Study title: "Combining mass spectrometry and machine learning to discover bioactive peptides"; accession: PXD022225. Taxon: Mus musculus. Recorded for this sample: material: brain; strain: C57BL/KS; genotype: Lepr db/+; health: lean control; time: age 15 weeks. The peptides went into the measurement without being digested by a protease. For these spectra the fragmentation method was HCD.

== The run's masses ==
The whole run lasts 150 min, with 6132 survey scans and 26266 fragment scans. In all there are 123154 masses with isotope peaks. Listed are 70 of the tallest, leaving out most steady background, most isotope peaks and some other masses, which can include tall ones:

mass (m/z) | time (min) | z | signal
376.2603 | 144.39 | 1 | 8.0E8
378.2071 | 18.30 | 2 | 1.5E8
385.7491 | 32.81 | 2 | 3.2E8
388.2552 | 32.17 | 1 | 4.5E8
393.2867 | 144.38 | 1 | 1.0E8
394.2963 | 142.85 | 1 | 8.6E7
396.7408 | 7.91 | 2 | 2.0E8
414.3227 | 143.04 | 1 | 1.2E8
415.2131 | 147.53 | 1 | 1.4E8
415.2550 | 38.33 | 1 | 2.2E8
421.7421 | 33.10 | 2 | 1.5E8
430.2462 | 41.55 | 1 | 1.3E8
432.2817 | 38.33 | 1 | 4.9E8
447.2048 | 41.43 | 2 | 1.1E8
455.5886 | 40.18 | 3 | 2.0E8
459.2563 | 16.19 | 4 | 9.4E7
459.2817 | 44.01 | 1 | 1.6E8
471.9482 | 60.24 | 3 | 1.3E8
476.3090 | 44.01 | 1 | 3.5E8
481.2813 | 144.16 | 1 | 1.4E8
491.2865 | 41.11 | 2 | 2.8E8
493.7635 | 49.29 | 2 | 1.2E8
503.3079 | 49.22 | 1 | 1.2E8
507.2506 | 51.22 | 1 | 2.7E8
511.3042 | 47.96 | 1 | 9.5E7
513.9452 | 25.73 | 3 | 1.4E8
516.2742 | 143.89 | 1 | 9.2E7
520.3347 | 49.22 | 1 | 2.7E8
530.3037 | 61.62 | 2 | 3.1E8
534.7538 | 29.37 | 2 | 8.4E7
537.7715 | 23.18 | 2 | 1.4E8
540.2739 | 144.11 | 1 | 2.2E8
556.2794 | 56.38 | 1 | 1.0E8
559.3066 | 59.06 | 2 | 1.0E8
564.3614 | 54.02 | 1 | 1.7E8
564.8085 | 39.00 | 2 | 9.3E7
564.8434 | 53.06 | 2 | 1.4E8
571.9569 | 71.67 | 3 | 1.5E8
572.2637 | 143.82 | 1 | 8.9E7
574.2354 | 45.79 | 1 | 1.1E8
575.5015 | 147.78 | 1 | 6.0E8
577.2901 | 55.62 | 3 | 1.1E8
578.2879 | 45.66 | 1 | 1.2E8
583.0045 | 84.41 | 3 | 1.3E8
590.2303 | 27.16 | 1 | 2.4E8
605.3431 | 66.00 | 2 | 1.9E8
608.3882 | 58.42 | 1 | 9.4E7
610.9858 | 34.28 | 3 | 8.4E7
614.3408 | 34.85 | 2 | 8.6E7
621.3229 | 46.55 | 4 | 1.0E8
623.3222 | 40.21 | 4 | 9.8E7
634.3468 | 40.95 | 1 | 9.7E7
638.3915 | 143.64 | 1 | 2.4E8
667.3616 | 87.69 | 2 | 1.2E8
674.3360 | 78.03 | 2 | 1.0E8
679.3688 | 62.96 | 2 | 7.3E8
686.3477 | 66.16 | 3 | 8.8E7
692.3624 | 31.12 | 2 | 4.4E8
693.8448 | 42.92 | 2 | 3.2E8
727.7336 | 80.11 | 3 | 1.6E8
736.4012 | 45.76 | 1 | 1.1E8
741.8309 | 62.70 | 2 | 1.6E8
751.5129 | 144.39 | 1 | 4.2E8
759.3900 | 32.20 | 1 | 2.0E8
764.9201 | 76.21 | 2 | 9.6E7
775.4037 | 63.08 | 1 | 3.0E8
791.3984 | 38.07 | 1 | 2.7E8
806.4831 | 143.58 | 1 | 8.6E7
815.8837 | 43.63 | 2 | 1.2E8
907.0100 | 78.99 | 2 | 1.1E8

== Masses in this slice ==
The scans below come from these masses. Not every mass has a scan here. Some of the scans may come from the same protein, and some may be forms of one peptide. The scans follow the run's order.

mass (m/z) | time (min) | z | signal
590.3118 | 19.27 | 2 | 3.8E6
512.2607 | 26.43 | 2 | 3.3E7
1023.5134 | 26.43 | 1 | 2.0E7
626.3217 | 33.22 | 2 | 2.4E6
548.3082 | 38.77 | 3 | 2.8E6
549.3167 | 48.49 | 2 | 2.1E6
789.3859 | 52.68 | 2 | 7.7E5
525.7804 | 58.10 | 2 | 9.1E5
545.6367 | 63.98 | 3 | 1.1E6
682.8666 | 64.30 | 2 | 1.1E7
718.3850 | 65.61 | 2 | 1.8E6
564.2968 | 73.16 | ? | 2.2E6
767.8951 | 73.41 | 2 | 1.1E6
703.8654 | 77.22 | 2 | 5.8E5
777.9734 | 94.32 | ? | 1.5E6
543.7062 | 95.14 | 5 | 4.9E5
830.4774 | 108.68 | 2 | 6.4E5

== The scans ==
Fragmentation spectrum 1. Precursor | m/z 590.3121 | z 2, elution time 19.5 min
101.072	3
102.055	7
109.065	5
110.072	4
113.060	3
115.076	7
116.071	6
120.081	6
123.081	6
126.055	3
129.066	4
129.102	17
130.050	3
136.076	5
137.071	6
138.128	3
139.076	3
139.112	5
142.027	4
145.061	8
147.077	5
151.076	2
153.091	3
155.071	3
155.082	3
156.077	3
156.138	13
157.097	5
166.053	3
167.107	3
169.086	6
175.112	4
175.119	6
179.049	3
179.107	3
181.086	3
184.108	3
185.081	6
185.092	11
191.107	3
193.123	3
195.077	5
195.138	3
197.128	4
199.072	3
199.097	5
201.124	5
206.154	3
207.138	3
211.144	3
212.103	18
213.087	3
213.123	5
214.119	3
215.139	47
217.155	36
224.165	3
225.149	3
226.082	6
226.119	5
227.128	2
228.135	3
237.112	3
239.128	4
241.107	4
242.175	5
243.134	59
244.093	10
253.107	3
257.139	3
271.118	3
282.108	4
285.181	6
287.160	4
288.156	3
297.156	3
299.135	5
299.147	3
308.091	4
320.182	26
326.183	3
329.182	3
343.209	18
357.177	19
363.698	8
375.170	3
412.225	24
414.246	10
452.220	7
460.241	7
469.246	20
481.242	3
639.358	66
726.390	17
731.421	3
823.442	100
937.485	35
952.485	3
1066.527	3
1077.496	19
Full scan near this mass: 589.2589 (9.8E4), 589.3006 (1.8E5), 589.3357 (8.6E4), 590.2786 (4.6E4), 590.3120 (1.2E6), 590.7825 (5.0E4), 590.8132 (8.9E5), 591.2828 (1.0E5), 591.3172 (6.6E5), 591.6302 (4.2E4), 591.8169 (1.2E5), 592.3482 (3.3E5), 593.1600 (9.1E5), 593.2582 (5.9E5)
Explained peaks: 175.119 (y1+ +R) | 343.209 (y3+ +PA) | 414.246 (y4+ +A) | 639.358 (y6+ +PQ) | 320.182 (y6++) | 726.390 (y7+ +S) | 363.698 (y7++) | 823.442 (y8+ +P) | 412.225 (y8++) | 937.485 (y9+ +N) | 469.246 (y9++) | 1066.527 (y10+ +E) | 243.134 (b2+ +LE) | 357.177 (b3+ +N) | 326.183 (y3-NH3+) | 460.241 (y9-H2O++) | 215.139 (a2+) | 329.182 (a3+) | 157.097 (int. PS-CO) | 184.108 (int. NP-CO) | 185.092 (int. PS) | 212.103 (int. NP) | 226.082 (int. EN-H2O) | 226.119 (int. PQ) | 244.093 (int. EN) | 297.156 (int. PQA) | 299.135 (int. NPS) | 481.242 (int. PSPQA) | 101.072 (imm(Q)) | 102.055 (imm(E))
Call: LENPSPQAPAR, firm, 99%

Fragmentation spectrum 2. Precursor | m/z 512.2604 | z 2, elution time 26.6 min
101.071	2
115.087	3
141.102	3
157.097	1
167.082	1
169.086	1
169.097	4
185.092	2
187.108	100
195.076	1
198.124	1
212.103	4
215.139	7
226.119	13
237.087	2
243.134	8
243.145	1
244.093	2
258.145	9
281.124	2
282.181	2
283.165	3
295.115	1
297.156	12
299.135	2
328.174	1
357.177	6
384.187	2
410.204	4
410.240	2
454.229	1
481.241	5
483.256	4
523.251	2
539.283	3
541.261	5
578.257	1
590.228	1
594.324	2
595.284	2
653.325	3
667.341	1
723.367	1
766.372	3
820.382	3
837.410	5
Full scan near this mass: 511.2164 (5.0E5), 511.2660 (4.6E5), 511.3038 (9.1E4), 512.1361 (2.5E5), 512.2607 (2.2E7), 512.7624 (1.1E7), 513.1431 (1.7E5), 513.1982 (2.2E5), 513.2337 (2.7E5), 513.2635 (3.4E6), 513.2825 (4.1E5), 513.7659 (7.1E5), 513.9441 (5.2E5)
Compared with scan 1, this peptide measures about 156.10 Da lighter. Shared peaks include scan 1's b2+ and b3+. Shifted by that mass: that scan's y3+ to 187.108 (y2+ here), y4+ to 258.145 (y3+ here), y6+ to 483.256 (y5+ here), y8+ to 667.341 (y7+ here).
Explained peaks: 187.108 (y2+ +PA) | 258.145 (y3+ +A) | 483.256 (y5+ +PQ) | 667.341 (y7+ +PS) | 243.134 (b2+ +LE) | 357.177 (b3+ +N) | 454.229 (b4+ +P) | 541.261 (b5+ +S) | 766.372 (b7+ +PQ) | 837.410 (b8+ +A) | 169.097 (y2-H2O+) | 523.251 (b5-H2O+) | 820.382 (b8-NH3+) | 215.139 (a2+) | 157.097 (int. PS-CO) | 167.082 (int. PS-H2O) | 185.092 (int. PS) | 198.124 (int. PQ-CO) | 212.103 (int. NP) | 226.119 (int. PQ) | 244.093 (int. EN) | 281.124 (int. NPS-H2O) | 297.156 (int. PQA) | 299.135 (int. NPS) | 384.187 (int. SPQA) | 410.204 (int. PSPQ) | 481.241 (int. PSPQA) | 101.071 (imm(Q))
Call: LENPSPQAPA, firm, 99%

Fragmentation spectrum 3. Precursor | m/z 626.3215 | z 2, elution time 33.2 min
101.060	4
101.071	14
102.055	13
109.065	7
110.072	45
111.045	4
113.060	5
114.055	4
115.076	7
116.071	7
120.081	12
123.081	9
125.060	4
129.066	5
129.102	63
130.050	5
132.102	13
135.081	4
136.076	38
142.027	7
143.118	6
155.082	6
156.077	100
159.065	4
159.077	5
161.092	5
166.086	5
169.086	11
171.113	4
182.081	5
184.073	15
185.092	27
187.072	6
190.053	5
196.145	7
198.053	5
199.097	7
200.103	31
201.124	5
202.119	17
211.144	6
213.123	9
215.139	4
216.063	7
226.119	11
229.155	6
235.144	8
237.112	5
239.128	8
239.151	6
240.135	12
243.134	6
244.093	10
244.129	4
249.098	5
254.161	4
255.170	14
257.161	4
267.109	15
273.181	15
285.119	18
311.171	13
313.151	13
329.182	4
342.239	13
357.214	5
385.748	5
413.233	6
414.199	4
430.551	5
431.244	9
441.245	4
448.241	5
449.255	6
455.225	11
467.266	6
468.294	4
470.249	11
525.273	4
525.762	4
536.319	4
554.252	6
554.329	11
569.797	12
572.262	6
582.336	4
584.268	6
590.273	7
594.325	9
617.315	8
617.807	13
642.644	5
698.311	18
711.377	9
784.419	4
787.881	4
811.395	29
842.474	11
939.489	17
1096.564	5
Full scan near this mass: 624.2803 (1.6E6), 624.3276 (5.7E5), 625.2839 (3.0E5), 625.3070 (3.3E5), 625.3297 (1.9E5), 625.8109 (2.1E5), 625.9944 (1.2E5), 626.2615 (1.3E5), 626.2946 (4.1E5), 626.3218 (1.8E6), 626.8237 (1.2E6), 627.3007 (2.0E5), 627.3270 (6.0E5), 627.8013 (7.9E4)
Explained peaks: 156.077 (y1+ +H) | 285.119 (y2+ +E) | 455.225 (y4+ +GL) | 584.268 (y5+ +E) | 698.311 (y6+ +N) | 811.395 (y7+ +I) | 939.489 (y8+ +K) | 470.249 (y8++) | 569.797 (y10++ +AQ) | 114.055 (b1+ +(+42.01)-A) | 185.092 (b2+ +A) | 313.151 (b3+ +Q) | 441.245 (b4+ +K) | 554.329 (b5+ +I) | 1096.564 (b10+) | 267.109 (y2-H2O+) | 525.273 (y9-H2O++) | 525.762 (y9-NH3++) | 536.319 (b5-H2O+) | 617.315 (p-H2O++) | 617.807 (p-NH3++) | 414.199 (int. INEG) | 101.071 (imm(Q)) | 102.055 (imm(E)) | 110.072 (imm(H))
Call: (+42.01)-AAQKINEGLEH, firm, 99%

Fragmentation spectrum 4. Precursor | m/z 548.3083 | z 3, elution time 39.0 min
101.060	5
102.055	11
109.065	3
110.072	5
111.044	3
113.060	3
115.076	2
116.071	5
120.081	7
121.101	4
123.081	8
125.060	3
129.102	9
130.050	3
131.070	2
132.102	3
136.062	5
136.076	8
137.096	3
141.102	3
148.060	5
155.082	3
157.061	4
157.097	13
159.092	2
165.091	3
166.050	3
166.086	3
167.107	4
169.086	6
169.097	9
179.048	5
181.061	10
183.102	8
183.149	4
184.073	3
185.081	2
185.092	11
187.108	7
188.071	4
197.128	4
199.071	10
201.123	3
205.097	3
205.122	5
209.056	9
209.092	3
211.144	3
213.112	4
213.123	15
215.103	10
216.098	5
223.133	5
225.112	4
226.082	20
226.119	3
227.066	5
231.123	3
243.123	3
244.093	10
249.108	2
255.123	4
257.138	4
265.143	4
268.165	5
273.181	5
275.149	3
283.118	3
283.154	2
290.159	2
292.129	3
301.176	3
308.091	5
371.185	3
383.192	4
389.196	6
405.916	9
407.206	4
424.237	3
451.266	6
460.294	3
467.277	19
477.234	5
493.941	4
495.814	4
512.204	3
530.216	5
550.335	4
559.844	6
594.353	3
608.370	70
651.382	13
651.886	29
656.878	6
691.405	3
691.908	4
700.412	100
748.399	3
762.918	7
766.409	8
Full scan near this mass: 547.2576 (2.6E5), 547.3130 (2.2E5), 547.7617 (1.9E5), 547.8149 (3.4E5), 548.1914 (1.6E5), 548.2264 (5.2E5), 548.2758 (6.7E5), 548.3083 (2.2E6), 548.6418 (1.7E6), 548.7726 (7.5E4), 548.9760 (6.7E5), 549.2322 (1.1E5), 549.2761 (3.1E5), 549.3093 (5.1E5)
Explained peaks: 116.071 (y1+ +P) | 213.123 (y2+ +P) | 460.294 (y8++) | 495.814 (y9++ +A) | 559.844 (y10++ +Q) | 608.370 (y11++ +P) | 651.886 (y12++ +S) | 700.412 (y13++ +P) | 467.277 (y13+++) | 244.093 (b2+ +EN) | 691.405 (y13-H2O++) | 226.082 (b2-H2O+) | 227.066 (b2-NH3+) | 102.055 (a1+) | 216.098 (a2+) | 141.102 (int. AP-CO) | 157.097 (int. PS-CO) | 169.097 (int. AP) | 183.149 (int. LP-CO) | 185.092 (int. PS) | 211.144 (int. LP) | 226.119 (int. PQ) | 691.908 (y13-H2O++ M+1)
Call: ENPSPQAPARRLLPP, firm, 99%

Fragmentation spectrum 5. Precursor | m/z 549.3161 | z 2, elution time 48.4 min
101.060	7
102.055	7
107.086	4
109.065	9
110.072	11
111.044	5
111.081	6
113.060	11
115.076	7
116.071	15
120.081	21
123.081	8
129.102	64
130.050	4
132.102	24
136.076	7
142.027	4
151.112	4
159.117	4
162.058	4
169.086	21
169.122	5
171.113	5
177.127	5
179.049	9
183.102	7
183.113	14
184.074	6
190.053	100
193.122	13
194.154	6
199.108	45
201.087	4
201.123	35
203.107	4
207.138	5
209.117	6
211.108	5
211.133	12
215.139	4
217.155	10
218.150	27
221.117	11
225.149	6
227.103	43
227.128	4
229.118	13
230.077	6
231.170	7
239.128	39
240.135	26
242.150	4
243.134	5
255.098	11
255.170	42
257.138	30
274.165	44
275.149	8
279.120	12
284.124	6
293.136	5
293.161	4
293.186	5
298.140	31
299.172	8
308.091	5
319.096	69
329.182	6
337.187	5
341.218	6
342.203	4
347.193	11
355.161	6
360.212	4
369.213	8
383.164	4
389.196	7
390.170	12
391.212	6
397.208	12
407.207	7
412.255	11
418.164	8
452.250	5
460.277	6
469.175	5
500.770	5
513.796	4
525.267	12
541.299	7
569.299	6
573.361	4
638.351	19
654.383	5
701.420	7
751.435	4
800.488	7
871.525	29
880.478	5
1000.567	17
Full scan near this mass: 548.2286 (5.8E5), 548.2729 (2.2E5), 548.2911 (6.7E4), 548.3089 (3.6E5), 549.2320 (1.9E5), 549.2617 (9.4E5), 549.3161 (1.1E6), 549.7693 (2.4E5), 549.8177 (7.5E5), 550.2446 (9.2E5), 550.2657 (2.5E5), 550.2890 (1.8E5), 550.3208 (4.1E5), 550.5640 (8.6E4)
Explained peaks: 218.150 (y2+ +KA) | 347.193 (y3+ +E) | 460.277 (y4+ +I) | 573.361 (y5+ +L) | 701.420 (y6+ +Q) | 800.488 (y7+ +V) | 871.525 (y8+ +A) | 1000.567 (y9+ +E) | 227.103 (b2+ +PE) | 298.140 (b3+ +A) | 397.208 (b4+ +V) | 525.267 (b5+ +Q) | 638.351 (b6+ +L) | 751.435 (b7+ +I) | 880.478 (b8+ +E) | 201.123 (y2-NH3+) | 329.182 (y3-H2O+) | 199.108 (a2+) | 369.213 (a4+) | 299.172 (int. AVQ) | 341.218 (int. VQL) | 412.255 (int. AVQL) | 102.055 (imm(E))
Call: PEAVQLIEKA, firm, 99%

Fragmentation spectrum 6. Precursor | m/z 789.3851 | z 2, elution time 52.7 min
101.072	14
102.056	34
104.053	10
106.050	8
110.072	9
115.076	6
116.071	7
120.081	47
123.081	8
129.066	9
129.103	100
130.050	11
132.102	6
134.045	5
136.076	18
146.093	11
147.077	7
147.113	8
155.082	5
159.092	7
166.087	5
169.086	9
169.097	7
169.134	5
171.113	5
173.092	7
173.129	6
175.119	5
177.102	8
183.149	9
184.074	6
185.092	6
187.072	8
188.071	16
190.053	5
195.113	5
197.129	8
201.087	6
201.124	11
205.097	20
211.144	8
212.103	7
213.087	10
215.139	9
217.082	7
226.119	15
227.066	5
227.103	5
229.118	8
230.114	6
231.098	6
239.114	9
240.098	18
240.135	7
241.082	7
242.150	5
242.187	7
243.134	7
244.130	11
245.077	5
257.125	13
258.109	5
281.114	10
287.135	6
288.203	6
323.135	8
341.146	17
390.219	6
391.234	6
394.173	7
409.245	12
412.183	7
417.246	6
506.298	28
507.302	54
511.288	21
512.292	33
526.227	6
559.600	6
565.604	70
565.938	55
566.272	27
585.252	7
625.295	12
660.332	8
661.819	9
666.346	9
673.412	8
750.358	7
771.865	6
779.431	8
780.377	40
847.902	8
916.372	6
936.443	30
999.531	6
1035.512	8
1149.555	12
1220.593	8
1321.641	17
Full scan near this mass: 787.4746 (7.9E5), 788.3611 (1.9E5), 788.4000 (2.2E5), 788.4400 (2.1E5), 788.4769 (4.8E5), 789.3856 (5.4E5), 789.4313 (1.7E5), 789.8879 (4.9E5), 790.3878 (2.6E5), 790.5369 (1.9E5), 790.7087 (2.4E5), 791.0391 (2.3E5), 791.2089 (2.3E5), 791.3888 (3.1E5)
Explained peaks: 132.102 (y1+ +L) | 288.203 (y2+ +R) | 417.246 (y3+ +E) | 660.332 (y5+ +NE) | 936.443 (y7+ +FE) | 1035.512 (y8+ +V) | 1149.555 (y9+ +N) | 1220.593 (y10+ +A) | 1321.641 (y11+ +T) | 257.125 (b2+ +QQ) | 566.272 (y9-H2O++) | 239.114 (b2-H2O+) | 240.098 (b2-NH3+) | 341.146 (b3-NH3+) | 412.183 (b4-NH3+) | 526.227 (b5-NH3+) | 625.295 (b6-NH3+) | 101.072 (a1+) | 780.377 (p-H2O++) | 287.135 (int. TAN) | 102.056 (imm(E)) | 120.081 (imm(F))
Call: QQTANVFENEERL, firm, 99%

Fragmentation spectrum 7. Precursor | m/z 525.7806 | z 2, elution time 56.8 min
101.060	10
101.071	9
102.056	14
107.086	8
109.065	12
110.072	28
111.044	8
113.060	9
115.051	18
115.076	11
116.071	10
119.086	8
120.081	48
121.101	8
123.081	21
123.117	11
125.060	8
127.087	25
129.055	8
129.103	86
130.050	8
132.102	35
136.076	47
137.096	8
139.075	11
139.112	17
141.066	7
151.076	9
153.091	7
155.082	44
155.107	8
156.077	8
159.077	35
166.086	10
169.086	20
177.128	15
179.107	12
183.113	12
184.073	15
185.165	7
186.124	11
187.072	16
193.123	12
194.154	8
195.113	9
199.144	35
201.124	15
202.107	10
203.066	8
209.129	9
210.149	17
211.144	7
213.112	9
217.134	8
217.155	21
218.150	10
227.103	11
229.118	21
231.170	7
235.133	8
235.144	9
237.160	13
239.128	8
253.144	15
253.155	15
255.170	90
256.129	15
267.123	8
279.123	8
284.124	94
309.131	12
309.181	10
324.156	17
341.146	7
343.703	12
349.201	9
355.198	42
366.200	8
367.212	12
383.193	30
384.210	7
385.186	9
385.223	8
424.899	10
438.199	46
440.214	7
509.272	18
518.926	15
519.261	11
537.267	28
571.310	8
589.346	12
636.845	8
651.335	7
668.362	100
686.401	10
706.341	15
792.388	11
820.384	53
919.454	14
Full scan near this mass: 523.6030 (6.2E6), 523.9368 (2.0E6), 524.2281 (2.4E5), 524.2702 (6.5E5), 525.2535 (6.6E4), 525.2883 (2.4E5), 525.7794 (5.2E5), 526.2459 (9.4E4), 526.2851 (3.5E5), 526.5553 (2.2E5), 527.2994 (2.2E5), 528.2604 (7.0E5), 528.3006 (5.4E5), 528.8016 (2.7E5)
Explained peaks: 132.102 (y1+ +L) | 231.170 (y2+ +V) | 571.310 (y5+ +PEN) | 668.362 (y6+ +P) | 155.082 (b2+ +GP) | 284.124 (b3+ +E) | 383.193 (b4+ +V) | 706.341 (b7+ +PPE) | 820.384 (b8+ +N) | 919.454 (b9+ +V) | 651.335 (y6-NH3+) | 127.087 (a2+) | 256.129 (a3+) | 355.198 (a4+) | 792.388 (a8+) | 324.156 (int. PPE) | 341.146 (int. PEN) | 438.199 (int. PPEN) | 440.214 (int. PENV) | 537.267 (int. PPENV) | 102.056 (imm(E))
Call: GPEVPPENVL, firm, 99%

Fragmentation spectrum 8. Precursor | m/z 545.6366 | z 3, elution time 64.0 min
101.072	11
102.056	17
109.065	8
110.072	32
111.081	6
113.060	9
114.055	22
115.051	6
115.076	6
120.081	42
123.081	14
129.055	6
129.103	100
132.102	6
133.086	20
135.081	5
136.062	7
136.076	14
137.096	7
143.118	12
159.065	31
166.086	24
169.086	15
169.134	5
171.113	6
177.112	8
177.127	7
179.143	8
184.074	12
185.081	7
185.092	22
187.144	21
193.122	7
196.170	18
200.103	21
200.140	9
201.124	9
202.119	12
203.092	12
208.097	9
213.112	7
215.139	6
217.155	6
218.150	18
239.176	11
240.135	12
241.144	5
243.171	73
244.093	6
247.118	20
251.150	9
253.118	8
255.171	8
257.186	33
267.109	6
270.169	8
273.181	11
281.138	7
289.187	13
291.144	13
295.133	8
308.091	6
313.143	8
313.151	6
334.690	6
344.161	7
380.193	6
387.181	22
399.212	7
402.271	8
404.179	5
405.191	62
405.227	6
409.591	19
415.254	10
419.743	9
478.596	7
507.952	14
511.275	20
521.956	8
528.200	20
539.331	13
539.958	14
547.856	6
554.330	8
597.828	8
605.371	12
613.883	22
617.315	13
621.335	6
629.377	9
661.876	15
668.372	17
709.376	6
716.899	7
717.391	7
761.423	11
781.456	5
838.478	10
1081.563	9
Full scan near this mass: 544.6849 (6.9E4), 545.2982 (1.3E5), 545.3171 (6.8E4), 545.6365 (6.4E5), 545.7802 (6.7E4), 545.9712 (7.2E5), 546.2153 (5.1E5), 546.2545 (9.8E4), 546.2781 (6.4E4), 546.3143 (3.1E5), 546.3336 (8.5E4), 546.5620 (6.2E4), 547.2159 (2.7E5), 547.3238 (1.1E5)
Compared with scan 3, this peptide measures about 383.26 Da heavier. Recurring here: that scan's b1+, b2+, b3+ and b5+. Moved by the same mass, divided by the ion's charge: scan 3's y1+ to 539.331 (y5+ here), y4+ to 838.478 (y8+ here), y6+ to 1081.563 (y10+ here), y8++ to 661.876 (y12++ here), y10++ to 761.423 (y14++ here).
Explained peaks: 218.150 (y2+ +KA) | 289.187 (y3+ +A) | 402.271 (y4+ +L) | 539.331 (y5+ +H) | 270.169 (y5++) | 781.456 (y7+ +LE) | 838.478 (y8+ +G) | 419.743 (y8++) | 1081.563 (y10+ +NE) | 597.828 (y11++ +I) | 661.876 (y12++ +K) | 761.423 (y14++ +AQ) | 507.952 (y14+++) | 114.055 (b1+ +(+42.01)-A) | 185.092 (b2+ +A) | 313.151 (b3+ +Q) | 554.330 (b5+ +KI) | 668.372 (b6+ +N) | 334.690 (b6++) | 399.212 (b7++ +E) | 617.315 (b11++) | 709.376 (b13++ +LA) | 200.140 (y2-H2O+) | 201.124 (y2-NH3+) | 716.899 (y13-H2O++) | 717.391 (y13-NH3++) | 539.958 (p-NH3+++) | 380.193 (int. LEH) | 101.072 (imm(Q)) | 102.056 (imm(E)) | 110.072 (imm(H))
Call: (+42.01)-AAQKINEGLEHLAKA, firm, 99%

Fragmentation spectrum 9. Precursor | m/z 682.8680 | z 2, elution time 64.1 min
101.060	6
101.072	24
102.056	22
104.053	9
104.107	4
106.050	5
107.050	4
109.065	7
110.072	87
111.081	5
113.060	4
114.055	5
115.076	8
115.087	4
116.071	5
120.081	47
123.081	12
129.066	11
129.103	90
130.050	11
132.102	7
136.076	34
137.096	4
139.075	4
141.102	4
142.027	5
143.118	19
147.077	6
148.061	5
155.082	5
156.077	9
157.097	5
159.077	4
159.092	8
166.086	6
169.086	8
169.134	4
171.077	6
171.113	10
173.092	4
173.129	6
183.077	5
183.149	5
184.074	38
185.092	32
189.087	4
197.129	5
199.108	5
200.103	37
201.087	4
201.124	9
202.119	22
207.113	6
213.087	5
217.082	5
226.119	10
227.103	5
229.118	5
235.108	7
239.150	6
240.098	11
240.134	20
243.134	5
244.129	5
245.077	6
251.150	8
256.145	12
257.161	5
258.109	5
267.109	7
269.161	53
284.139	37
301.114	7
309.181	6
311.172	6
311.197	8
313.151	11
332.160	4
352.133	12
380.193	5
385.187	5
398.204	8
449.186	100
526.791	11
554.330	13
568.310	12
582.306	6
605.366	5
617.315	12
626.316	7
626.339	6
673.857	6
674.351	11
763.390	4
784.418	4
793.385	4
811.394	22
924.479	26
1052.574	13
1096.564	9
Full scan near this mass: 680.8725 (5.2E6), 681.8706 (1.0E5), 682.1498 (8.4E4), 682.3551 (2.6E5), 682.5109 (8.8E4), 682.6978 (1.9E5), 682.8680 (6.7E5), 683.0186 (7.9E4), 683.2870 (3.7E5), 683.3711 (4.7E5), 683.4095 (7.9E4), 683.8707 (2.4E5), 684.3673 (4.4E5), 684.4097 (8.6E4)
Compared with scan 3, this peptide measures about 113.09 Da heavier. Shared peaks include scan 3's b1+, b2+, b3+, b5+ and b10+. Shifted by that mass: that scan's y2+ to 398.204 (y3+ here), y4+ to 568.310 (y5+ here), y6+ to 811.394 (y7+ here), y7+ to 924.479 (y8+ here), y8+ to 1052.574 (y9+ here).
Explained peaks: 132.102 (y1+ +L) | 269.161 (y2+ +H) | 398.204 (y3+ +E) | 568.310 (y5+ +GL) | 811.394 (y7+ +NE) | 924.479 (y8+ +I) | 1052.574 (y9+ +K) | 526.791 (y9++) | 626.339 (y11++ +AQ) | 114.055 (b1+ +(+42.01)-A) | 185.092 (b2+ +A) | 313.151 (b3+ +Q) | 554.330 (b5+ +KI) | 1096.564 (b10+) | 617.315 (b11++ +H) | 251.150 (y2-H2O+) | 380.193 (y3-H2O+) | 793.385 (y7-H2O+) | 582.306 (y10-NH3++) | 157.097 (a2+) | 673.857 (p-H2O++) | 674.351 (p-NH3++) | 301.114 (int. NEG) | 101.072 (imm(Q)) | 102.056 (imm(E)) | 110.072 (imm(H))
Call: (+42.01)-AAQKINEGLEHL, firm, 99%

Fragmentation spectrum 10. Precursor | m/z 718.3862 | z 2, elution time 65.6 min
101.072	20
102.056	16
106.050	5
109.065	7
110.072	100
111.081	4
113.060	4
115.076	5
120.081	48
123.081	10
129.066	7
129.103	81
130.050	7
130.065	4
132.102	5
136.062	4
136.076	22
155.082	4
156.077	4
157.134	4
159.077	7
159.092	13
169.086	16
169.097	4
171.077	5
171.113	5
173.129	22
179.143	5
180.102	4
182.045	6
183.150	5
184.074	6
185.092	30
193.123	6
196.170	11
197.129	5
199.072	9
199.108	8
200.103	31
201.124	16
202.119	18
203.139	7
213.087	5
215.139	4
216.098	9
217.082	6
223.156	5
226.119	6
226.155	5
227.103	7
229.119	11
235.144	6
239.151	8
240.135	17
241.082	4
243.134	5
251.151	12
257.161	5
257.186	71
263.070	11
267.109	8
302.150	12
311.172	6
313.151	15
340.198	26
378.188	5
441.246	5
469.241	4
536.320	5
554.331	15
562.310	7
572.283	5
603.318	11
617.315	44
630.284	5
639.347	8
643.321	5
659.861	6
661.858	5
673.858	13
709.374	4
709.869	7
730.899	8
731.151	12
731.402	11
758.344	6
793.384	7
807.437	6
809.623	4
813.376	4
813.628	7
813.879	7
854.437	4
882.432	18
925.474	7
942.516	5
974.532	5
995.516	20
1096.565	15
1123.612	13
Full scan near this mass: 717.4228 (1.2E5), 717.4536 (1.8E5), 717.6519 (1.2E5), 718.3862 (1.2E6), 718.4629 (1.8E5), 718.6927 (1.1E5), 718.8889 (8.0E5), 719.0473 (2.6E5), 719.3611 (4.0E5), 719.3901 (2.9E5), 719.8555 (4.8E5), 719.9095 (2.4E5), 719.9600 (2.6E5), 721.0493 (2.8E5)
Against scan 9, the neutral mass is about 71.04 Da heavier. Shared peaks include scan 9's b2+, b3+, b5+, b10+ and b11++. Shifted by that mass: scan 9's y1+ to 203.139 (y2+ here), y2+ to 340.198 (y3+ here), y3+ to 469.241 (y4+ here), y5+ to 639.347 (y6+ here), y7+ to 882.432 (y8+ here).
Explained peaks: 203.139 (y2+ +LA) | 340.198 (y3+ +H) | 469.241 (y4+ +E) | 639.347 (y6+ +GL) | 882.432 (y8+ +NE) | 995.516 (y9+ +I) | 1123.612 (y10+ +K) | 562.310 (y10++) | 661.858 (y12++ +AQ) | 185.092 (b2+ +(+42.01)-AA) | 313.151 (b3+ +Q) | 441.246 (b4+ +K) | 554.331 (b5+ +I) | 854.437 (b8+ +NEG) | 1096.565 (b10+ +LE) | 617.315 (b11++ +H) | 673.858 (b12++ +L) | 311.172 (y6-H2O++) | 536.320 (b5-H2O+) | 709.374 (p-H2O++) | 709.869 (p-NH3++) | 101.072 (imm(Q)) | 102.056 (imm(E)) | 110.072 (imm(H))
Call: (+42.01)-AAQKINEGLEHLA, firm, 99%

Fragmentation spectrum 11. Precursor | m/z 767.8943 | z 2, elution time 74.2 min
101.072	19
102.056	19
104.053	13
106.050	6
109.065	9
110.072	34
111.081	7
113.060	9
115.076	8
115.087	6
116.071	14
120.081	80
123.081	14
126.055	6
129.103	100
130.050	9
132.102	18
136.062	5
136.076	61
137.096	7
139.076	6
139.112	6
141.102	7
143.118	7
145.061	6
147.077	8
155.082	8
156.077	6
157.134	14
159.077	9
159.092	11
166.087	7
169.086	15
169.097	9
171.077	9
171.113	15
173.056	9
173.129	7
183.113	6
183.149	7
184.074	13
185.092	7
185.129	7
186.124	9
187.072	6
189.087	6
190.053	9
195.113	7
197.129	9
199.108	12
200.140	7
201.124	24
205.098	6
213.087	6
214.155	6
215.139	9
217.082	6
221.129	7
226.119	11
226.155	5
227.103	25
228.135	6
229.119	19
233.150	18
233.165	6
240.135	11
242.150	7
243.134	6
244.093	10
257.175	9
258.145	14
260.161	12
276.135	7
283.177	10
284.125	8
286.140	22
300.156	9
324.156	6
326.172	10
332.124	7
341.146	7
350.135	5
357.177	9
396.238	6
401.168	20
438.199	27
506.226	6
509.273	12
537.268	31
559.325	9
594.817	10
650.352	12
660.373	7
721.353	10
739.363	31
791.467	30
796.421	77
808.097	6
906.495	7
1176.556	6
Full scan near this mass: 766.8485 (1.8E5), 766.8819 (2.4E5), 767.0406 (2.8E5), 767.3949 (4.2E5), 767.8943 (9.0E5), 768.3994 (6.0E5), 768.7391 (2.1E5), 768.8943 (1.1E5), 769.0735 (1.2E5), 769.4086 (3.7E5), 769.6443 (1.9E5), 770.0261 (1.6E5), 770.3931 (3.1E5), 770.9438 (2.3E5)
Explained peaks: 147.077 (y2+ +GA) | 260.161 (y3+ +L) | 796.421 (y8+) | 244.093 (b2+ +QD) | 357.177 (b3+ +L) | 739.363 (b7+) | 1176.556 (b11+) | 242.150 (y3-H2O+) | 721.353 (b7-H2O+) | 101.072 (a1+) | 102.056 (imm(E))
Call: QDLGPEVPPENVLGA, tentative, 60%; DQLGPEVPPENVLGA, speculative, 25%
The order of two neighbouring residues is in doubt.

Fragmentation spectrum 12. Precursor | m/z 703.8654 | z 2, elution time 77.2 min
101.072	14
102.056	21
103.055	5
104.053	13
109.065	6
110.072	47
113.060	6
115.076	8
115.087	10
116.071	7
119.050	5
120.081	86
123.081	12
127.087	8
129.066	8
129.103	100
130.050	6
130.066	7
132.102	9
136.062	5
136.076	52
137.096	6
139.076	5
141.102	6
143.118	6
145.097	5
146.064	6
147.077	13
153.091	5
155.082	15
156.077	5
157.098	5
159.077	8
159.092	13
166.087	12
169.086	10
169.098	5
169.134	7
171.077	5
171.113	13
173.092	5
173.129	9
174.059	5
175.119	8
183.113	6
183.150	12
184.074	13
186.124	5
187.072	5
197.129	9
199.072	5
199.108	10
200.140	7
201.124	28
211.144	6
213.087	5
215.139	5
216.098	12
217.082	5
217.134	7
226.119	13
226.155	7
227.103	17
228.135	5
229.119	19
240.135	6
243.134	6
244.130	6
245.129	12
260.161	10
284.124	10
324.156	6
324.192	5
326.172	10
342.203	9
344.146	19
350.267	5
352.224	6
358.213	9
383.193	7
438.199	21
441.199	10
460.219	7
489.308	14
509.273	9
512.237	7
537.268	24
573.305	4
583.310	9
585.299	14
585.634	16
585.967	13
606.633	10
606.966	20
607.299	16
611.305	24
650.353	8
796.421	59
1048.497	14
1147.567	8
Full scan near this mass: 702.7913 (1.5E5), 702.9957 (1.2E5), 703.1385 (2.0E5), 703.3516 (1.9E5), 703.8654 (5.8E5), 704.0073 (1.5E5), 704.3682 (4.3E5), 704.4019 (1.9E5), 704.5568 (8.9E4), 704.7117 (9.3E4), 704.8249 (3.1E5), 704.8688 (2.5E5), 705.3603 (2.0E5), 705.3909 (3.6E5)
Explained peaks: 147.077 (y2+ +GA) | 260.161 (y3+ +L) | 796.421 (y8+) | 229.119 (b2+ +DL) | 383.193 (b4+ +GP) | 512.237 (b5+ +E) | 611.305 (b6+ +V) | 1048.497 (b10+) | 1147.567 (b11+ +V) | 129.066 (y2-H2O+) | 201.124 (a2+) | 583.310 (a6+) | 102.056 (imm(E))
Call: DLGPEVPPENVLGA, firm, 99%

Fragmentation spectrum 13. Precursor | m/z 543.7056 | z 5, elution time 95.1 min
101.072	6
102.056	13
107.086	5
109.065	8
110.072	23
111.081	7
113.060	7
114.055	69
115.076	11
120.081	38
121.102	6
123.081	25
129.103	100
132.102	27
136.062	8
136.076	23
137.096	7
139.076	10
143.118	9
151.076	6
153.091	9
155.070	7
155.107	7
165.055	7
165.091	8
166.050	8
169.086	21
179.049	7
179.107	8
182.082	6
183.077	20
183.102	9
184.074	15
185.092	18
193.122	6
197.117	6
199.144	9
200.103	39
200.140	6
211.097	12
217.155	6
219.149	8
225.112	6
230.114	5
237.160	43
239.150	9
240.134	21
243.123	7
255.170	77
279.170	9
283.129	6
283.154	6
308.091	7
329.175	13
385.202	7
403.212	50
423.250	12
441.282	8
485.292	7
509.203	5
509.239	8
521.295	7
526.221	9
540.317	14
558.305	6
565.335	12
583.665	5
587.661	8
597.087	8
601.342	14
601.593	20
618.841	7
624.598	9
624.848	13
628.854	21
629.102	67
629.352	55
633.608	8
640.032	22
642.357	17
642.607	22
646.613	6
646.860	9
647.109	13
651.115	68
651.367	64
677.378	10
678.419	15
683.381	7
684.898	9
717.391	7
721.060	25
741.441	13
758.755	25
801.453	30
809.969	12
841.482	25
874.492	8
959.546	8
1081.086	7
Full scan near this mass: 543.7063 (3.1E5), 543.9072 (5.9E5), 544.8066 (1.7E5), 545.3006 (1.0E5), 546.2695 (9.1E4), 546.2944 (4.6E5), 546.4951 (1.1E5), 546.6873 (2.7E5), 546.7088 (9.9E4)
Relative to scan 8, the neutral mass is about 1079.60 Da heavier. Recurring here: scan 8's b1+ and b2+. Shifted by that mass, divided by the ion's charge: that scan's y5++ to 809.969 (y14++ here), y8++ to 959.546 (y17++ here).
Explained peaks: 132.102 (y1+ +L) | 279.170 (y2+ +F) | 565.335 (y5+ +KTG) | 678.419 (y6+ +L) | 841.482 (y7+ +Y) | 485.292 (y8++ +K) | 684.898 (y12++) | 741.441 (y13++ +L) | 809.969 (y14++ +H) | 540.317 (y14+++) | 874.492 (y15++ +E) | 959.546 (y17++ +GL) | 640.032 (y17+++) | 1081.086 (y19++ +NE) | 721.060 (y19+++) | 758.755 (y20+++ +I) | 801.453 (y21+++ +K) | 114.055 (b1+ +(+42.01)-A) | 185.092 (b2+ +A) | 717.391 (b19+++) | 441.282 (int. AQKI) | 101.072 (imm(Q)) | 102.056 (imm(E)) | 110.072 (imm(H)) | 120.081 (imm(F)) | 136.076 (imm(Y))
Call: (+42.01)-AAQKINEGLEHLAKAEKYLKTGFL, firm, 99%

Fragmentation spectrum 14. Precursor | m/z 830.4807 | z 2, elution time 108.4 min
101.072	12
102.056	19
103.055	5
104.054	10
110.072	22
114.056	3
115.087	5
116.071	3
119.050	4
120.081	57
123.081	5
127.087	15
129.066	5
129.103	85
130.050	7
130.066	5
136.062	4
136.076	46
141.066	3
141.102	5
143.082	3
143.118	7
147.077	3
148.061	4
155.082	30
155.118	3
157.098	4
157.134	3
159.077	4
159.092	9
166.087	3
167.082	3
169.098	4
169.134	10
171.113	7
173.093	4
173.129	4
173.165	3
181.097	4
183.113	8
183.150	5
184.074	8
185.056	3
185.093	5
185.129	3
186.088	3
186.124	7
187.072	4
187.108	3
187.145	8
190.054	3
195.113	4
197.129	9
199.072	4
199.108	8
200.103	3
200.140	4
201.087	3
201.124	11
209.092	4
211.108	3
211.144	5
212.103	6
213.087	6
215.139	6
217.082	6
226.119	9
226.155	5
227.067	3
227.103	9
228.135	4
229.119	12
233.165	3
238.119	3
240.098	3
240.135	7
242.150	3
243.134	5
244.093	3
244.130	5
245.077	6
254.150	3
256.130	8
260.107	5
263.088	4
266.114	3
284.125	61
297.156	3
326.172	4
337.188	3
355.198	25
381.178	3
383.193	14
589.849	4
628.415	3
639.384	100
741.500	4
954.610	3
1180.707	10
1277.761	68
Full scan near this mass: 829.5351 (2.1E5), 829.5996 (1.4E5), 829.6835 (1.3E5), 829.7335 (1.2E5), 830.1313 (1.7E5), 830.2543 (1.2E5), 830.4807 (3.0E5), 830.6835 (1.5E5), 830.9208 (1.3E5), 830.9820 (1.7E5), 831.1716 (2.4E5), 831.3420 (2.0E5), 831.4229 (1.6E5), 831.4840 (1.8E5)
Against scan 7, this peptide measures about 609.40 Da heavier. The peaks in common include that scan's b2+, b3+ and b4+. Shifted by that mass: that scan's y1+ to 741.500 (y7+ here), y5+ to 1180.707 (y11+ here), y6+ to 1277.761 (y12+ here).
Explained peaks: 628.415 (y6+) | 741.500 (y7+ +L) | 954.610 (y9+ +NV) | 1180.707 (y11+ +PE) | 1277.761 (y12+ +P) | 639.384 (y12++) | 155.082 (b2+ +GP) | 284.125 (b3+ +E) | 383.193 (b4+ +V) | 266.114 (b3-H2O+) | 127.087 (a2+) | 256.130 (a3+) | 355.198 (a4+) | 242.150 (int. LGA) | 326.172 (int. PEV) | 102.056 (imm(E))
Call: GPEVPPENVLGALLRV, good, 90%

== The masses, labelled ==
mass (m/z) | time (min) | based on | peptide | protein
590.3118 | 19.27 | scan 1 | LENPSPQAPAR | Pcsk1n
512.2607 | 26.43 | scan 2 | LENPSPQAPA | Pcsk1n
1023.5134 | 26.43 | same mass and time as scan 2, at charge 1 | LENPSPQAPA | Pcsk1n
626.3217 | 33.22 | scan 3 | (+42.01)-AAQKINEGLEH | Napg
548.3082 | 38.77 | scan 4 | ENPSPQAPARRLLPP | Pcsk1n
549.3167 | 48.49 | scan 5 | PEAVQLIEKA | Napg
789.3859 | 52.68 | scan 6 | QQTANVFENEERL | Napg
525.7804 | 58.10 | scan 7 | GPEVPPENVL | Pcsk1n
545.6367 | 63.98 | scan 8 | (+42.01)-AAQKINEGLEHLAKA | Napg
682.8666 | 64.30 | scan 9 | (+42.01)-AAQKINEGLEHL | Napg
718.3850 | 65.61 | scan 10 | (+42.01)-AAQKINEGLEHLA | Napg
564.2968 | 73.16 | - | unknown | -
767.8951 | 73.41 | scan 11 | QDLGPEVPPENVLGA (uncertain) | Pcsk1n, if the peptide is right
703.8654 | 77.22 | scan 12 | DLGPEVPPENVLGA | Pcsk1n
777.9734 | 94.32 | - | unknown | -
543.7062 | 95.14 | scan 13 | (+42.01)-AAQKINEGLEHLAKAEKYLKTGFL | Napg
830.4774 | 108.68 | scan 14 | GPEVPPENVLGALLRV | Pcsk1n

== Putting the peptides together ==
- Scans 1, 2, 4, 7, 12 and 14: 6 peptides of ProSAAS (Pcsk1n, Q9QXV0). These scans cover residues 223-240 and 243-258 of its 258 residues. Scan 11 may belong here too.
- Scans 3, 5, 6, 8, 9, 10 and 13: 7 peptides of Gamma-soluble NSF attachment protein (Napg, Q9CWZ7). These scans cover residues 2-25, 92-101 and 138-150 of its 312 residues.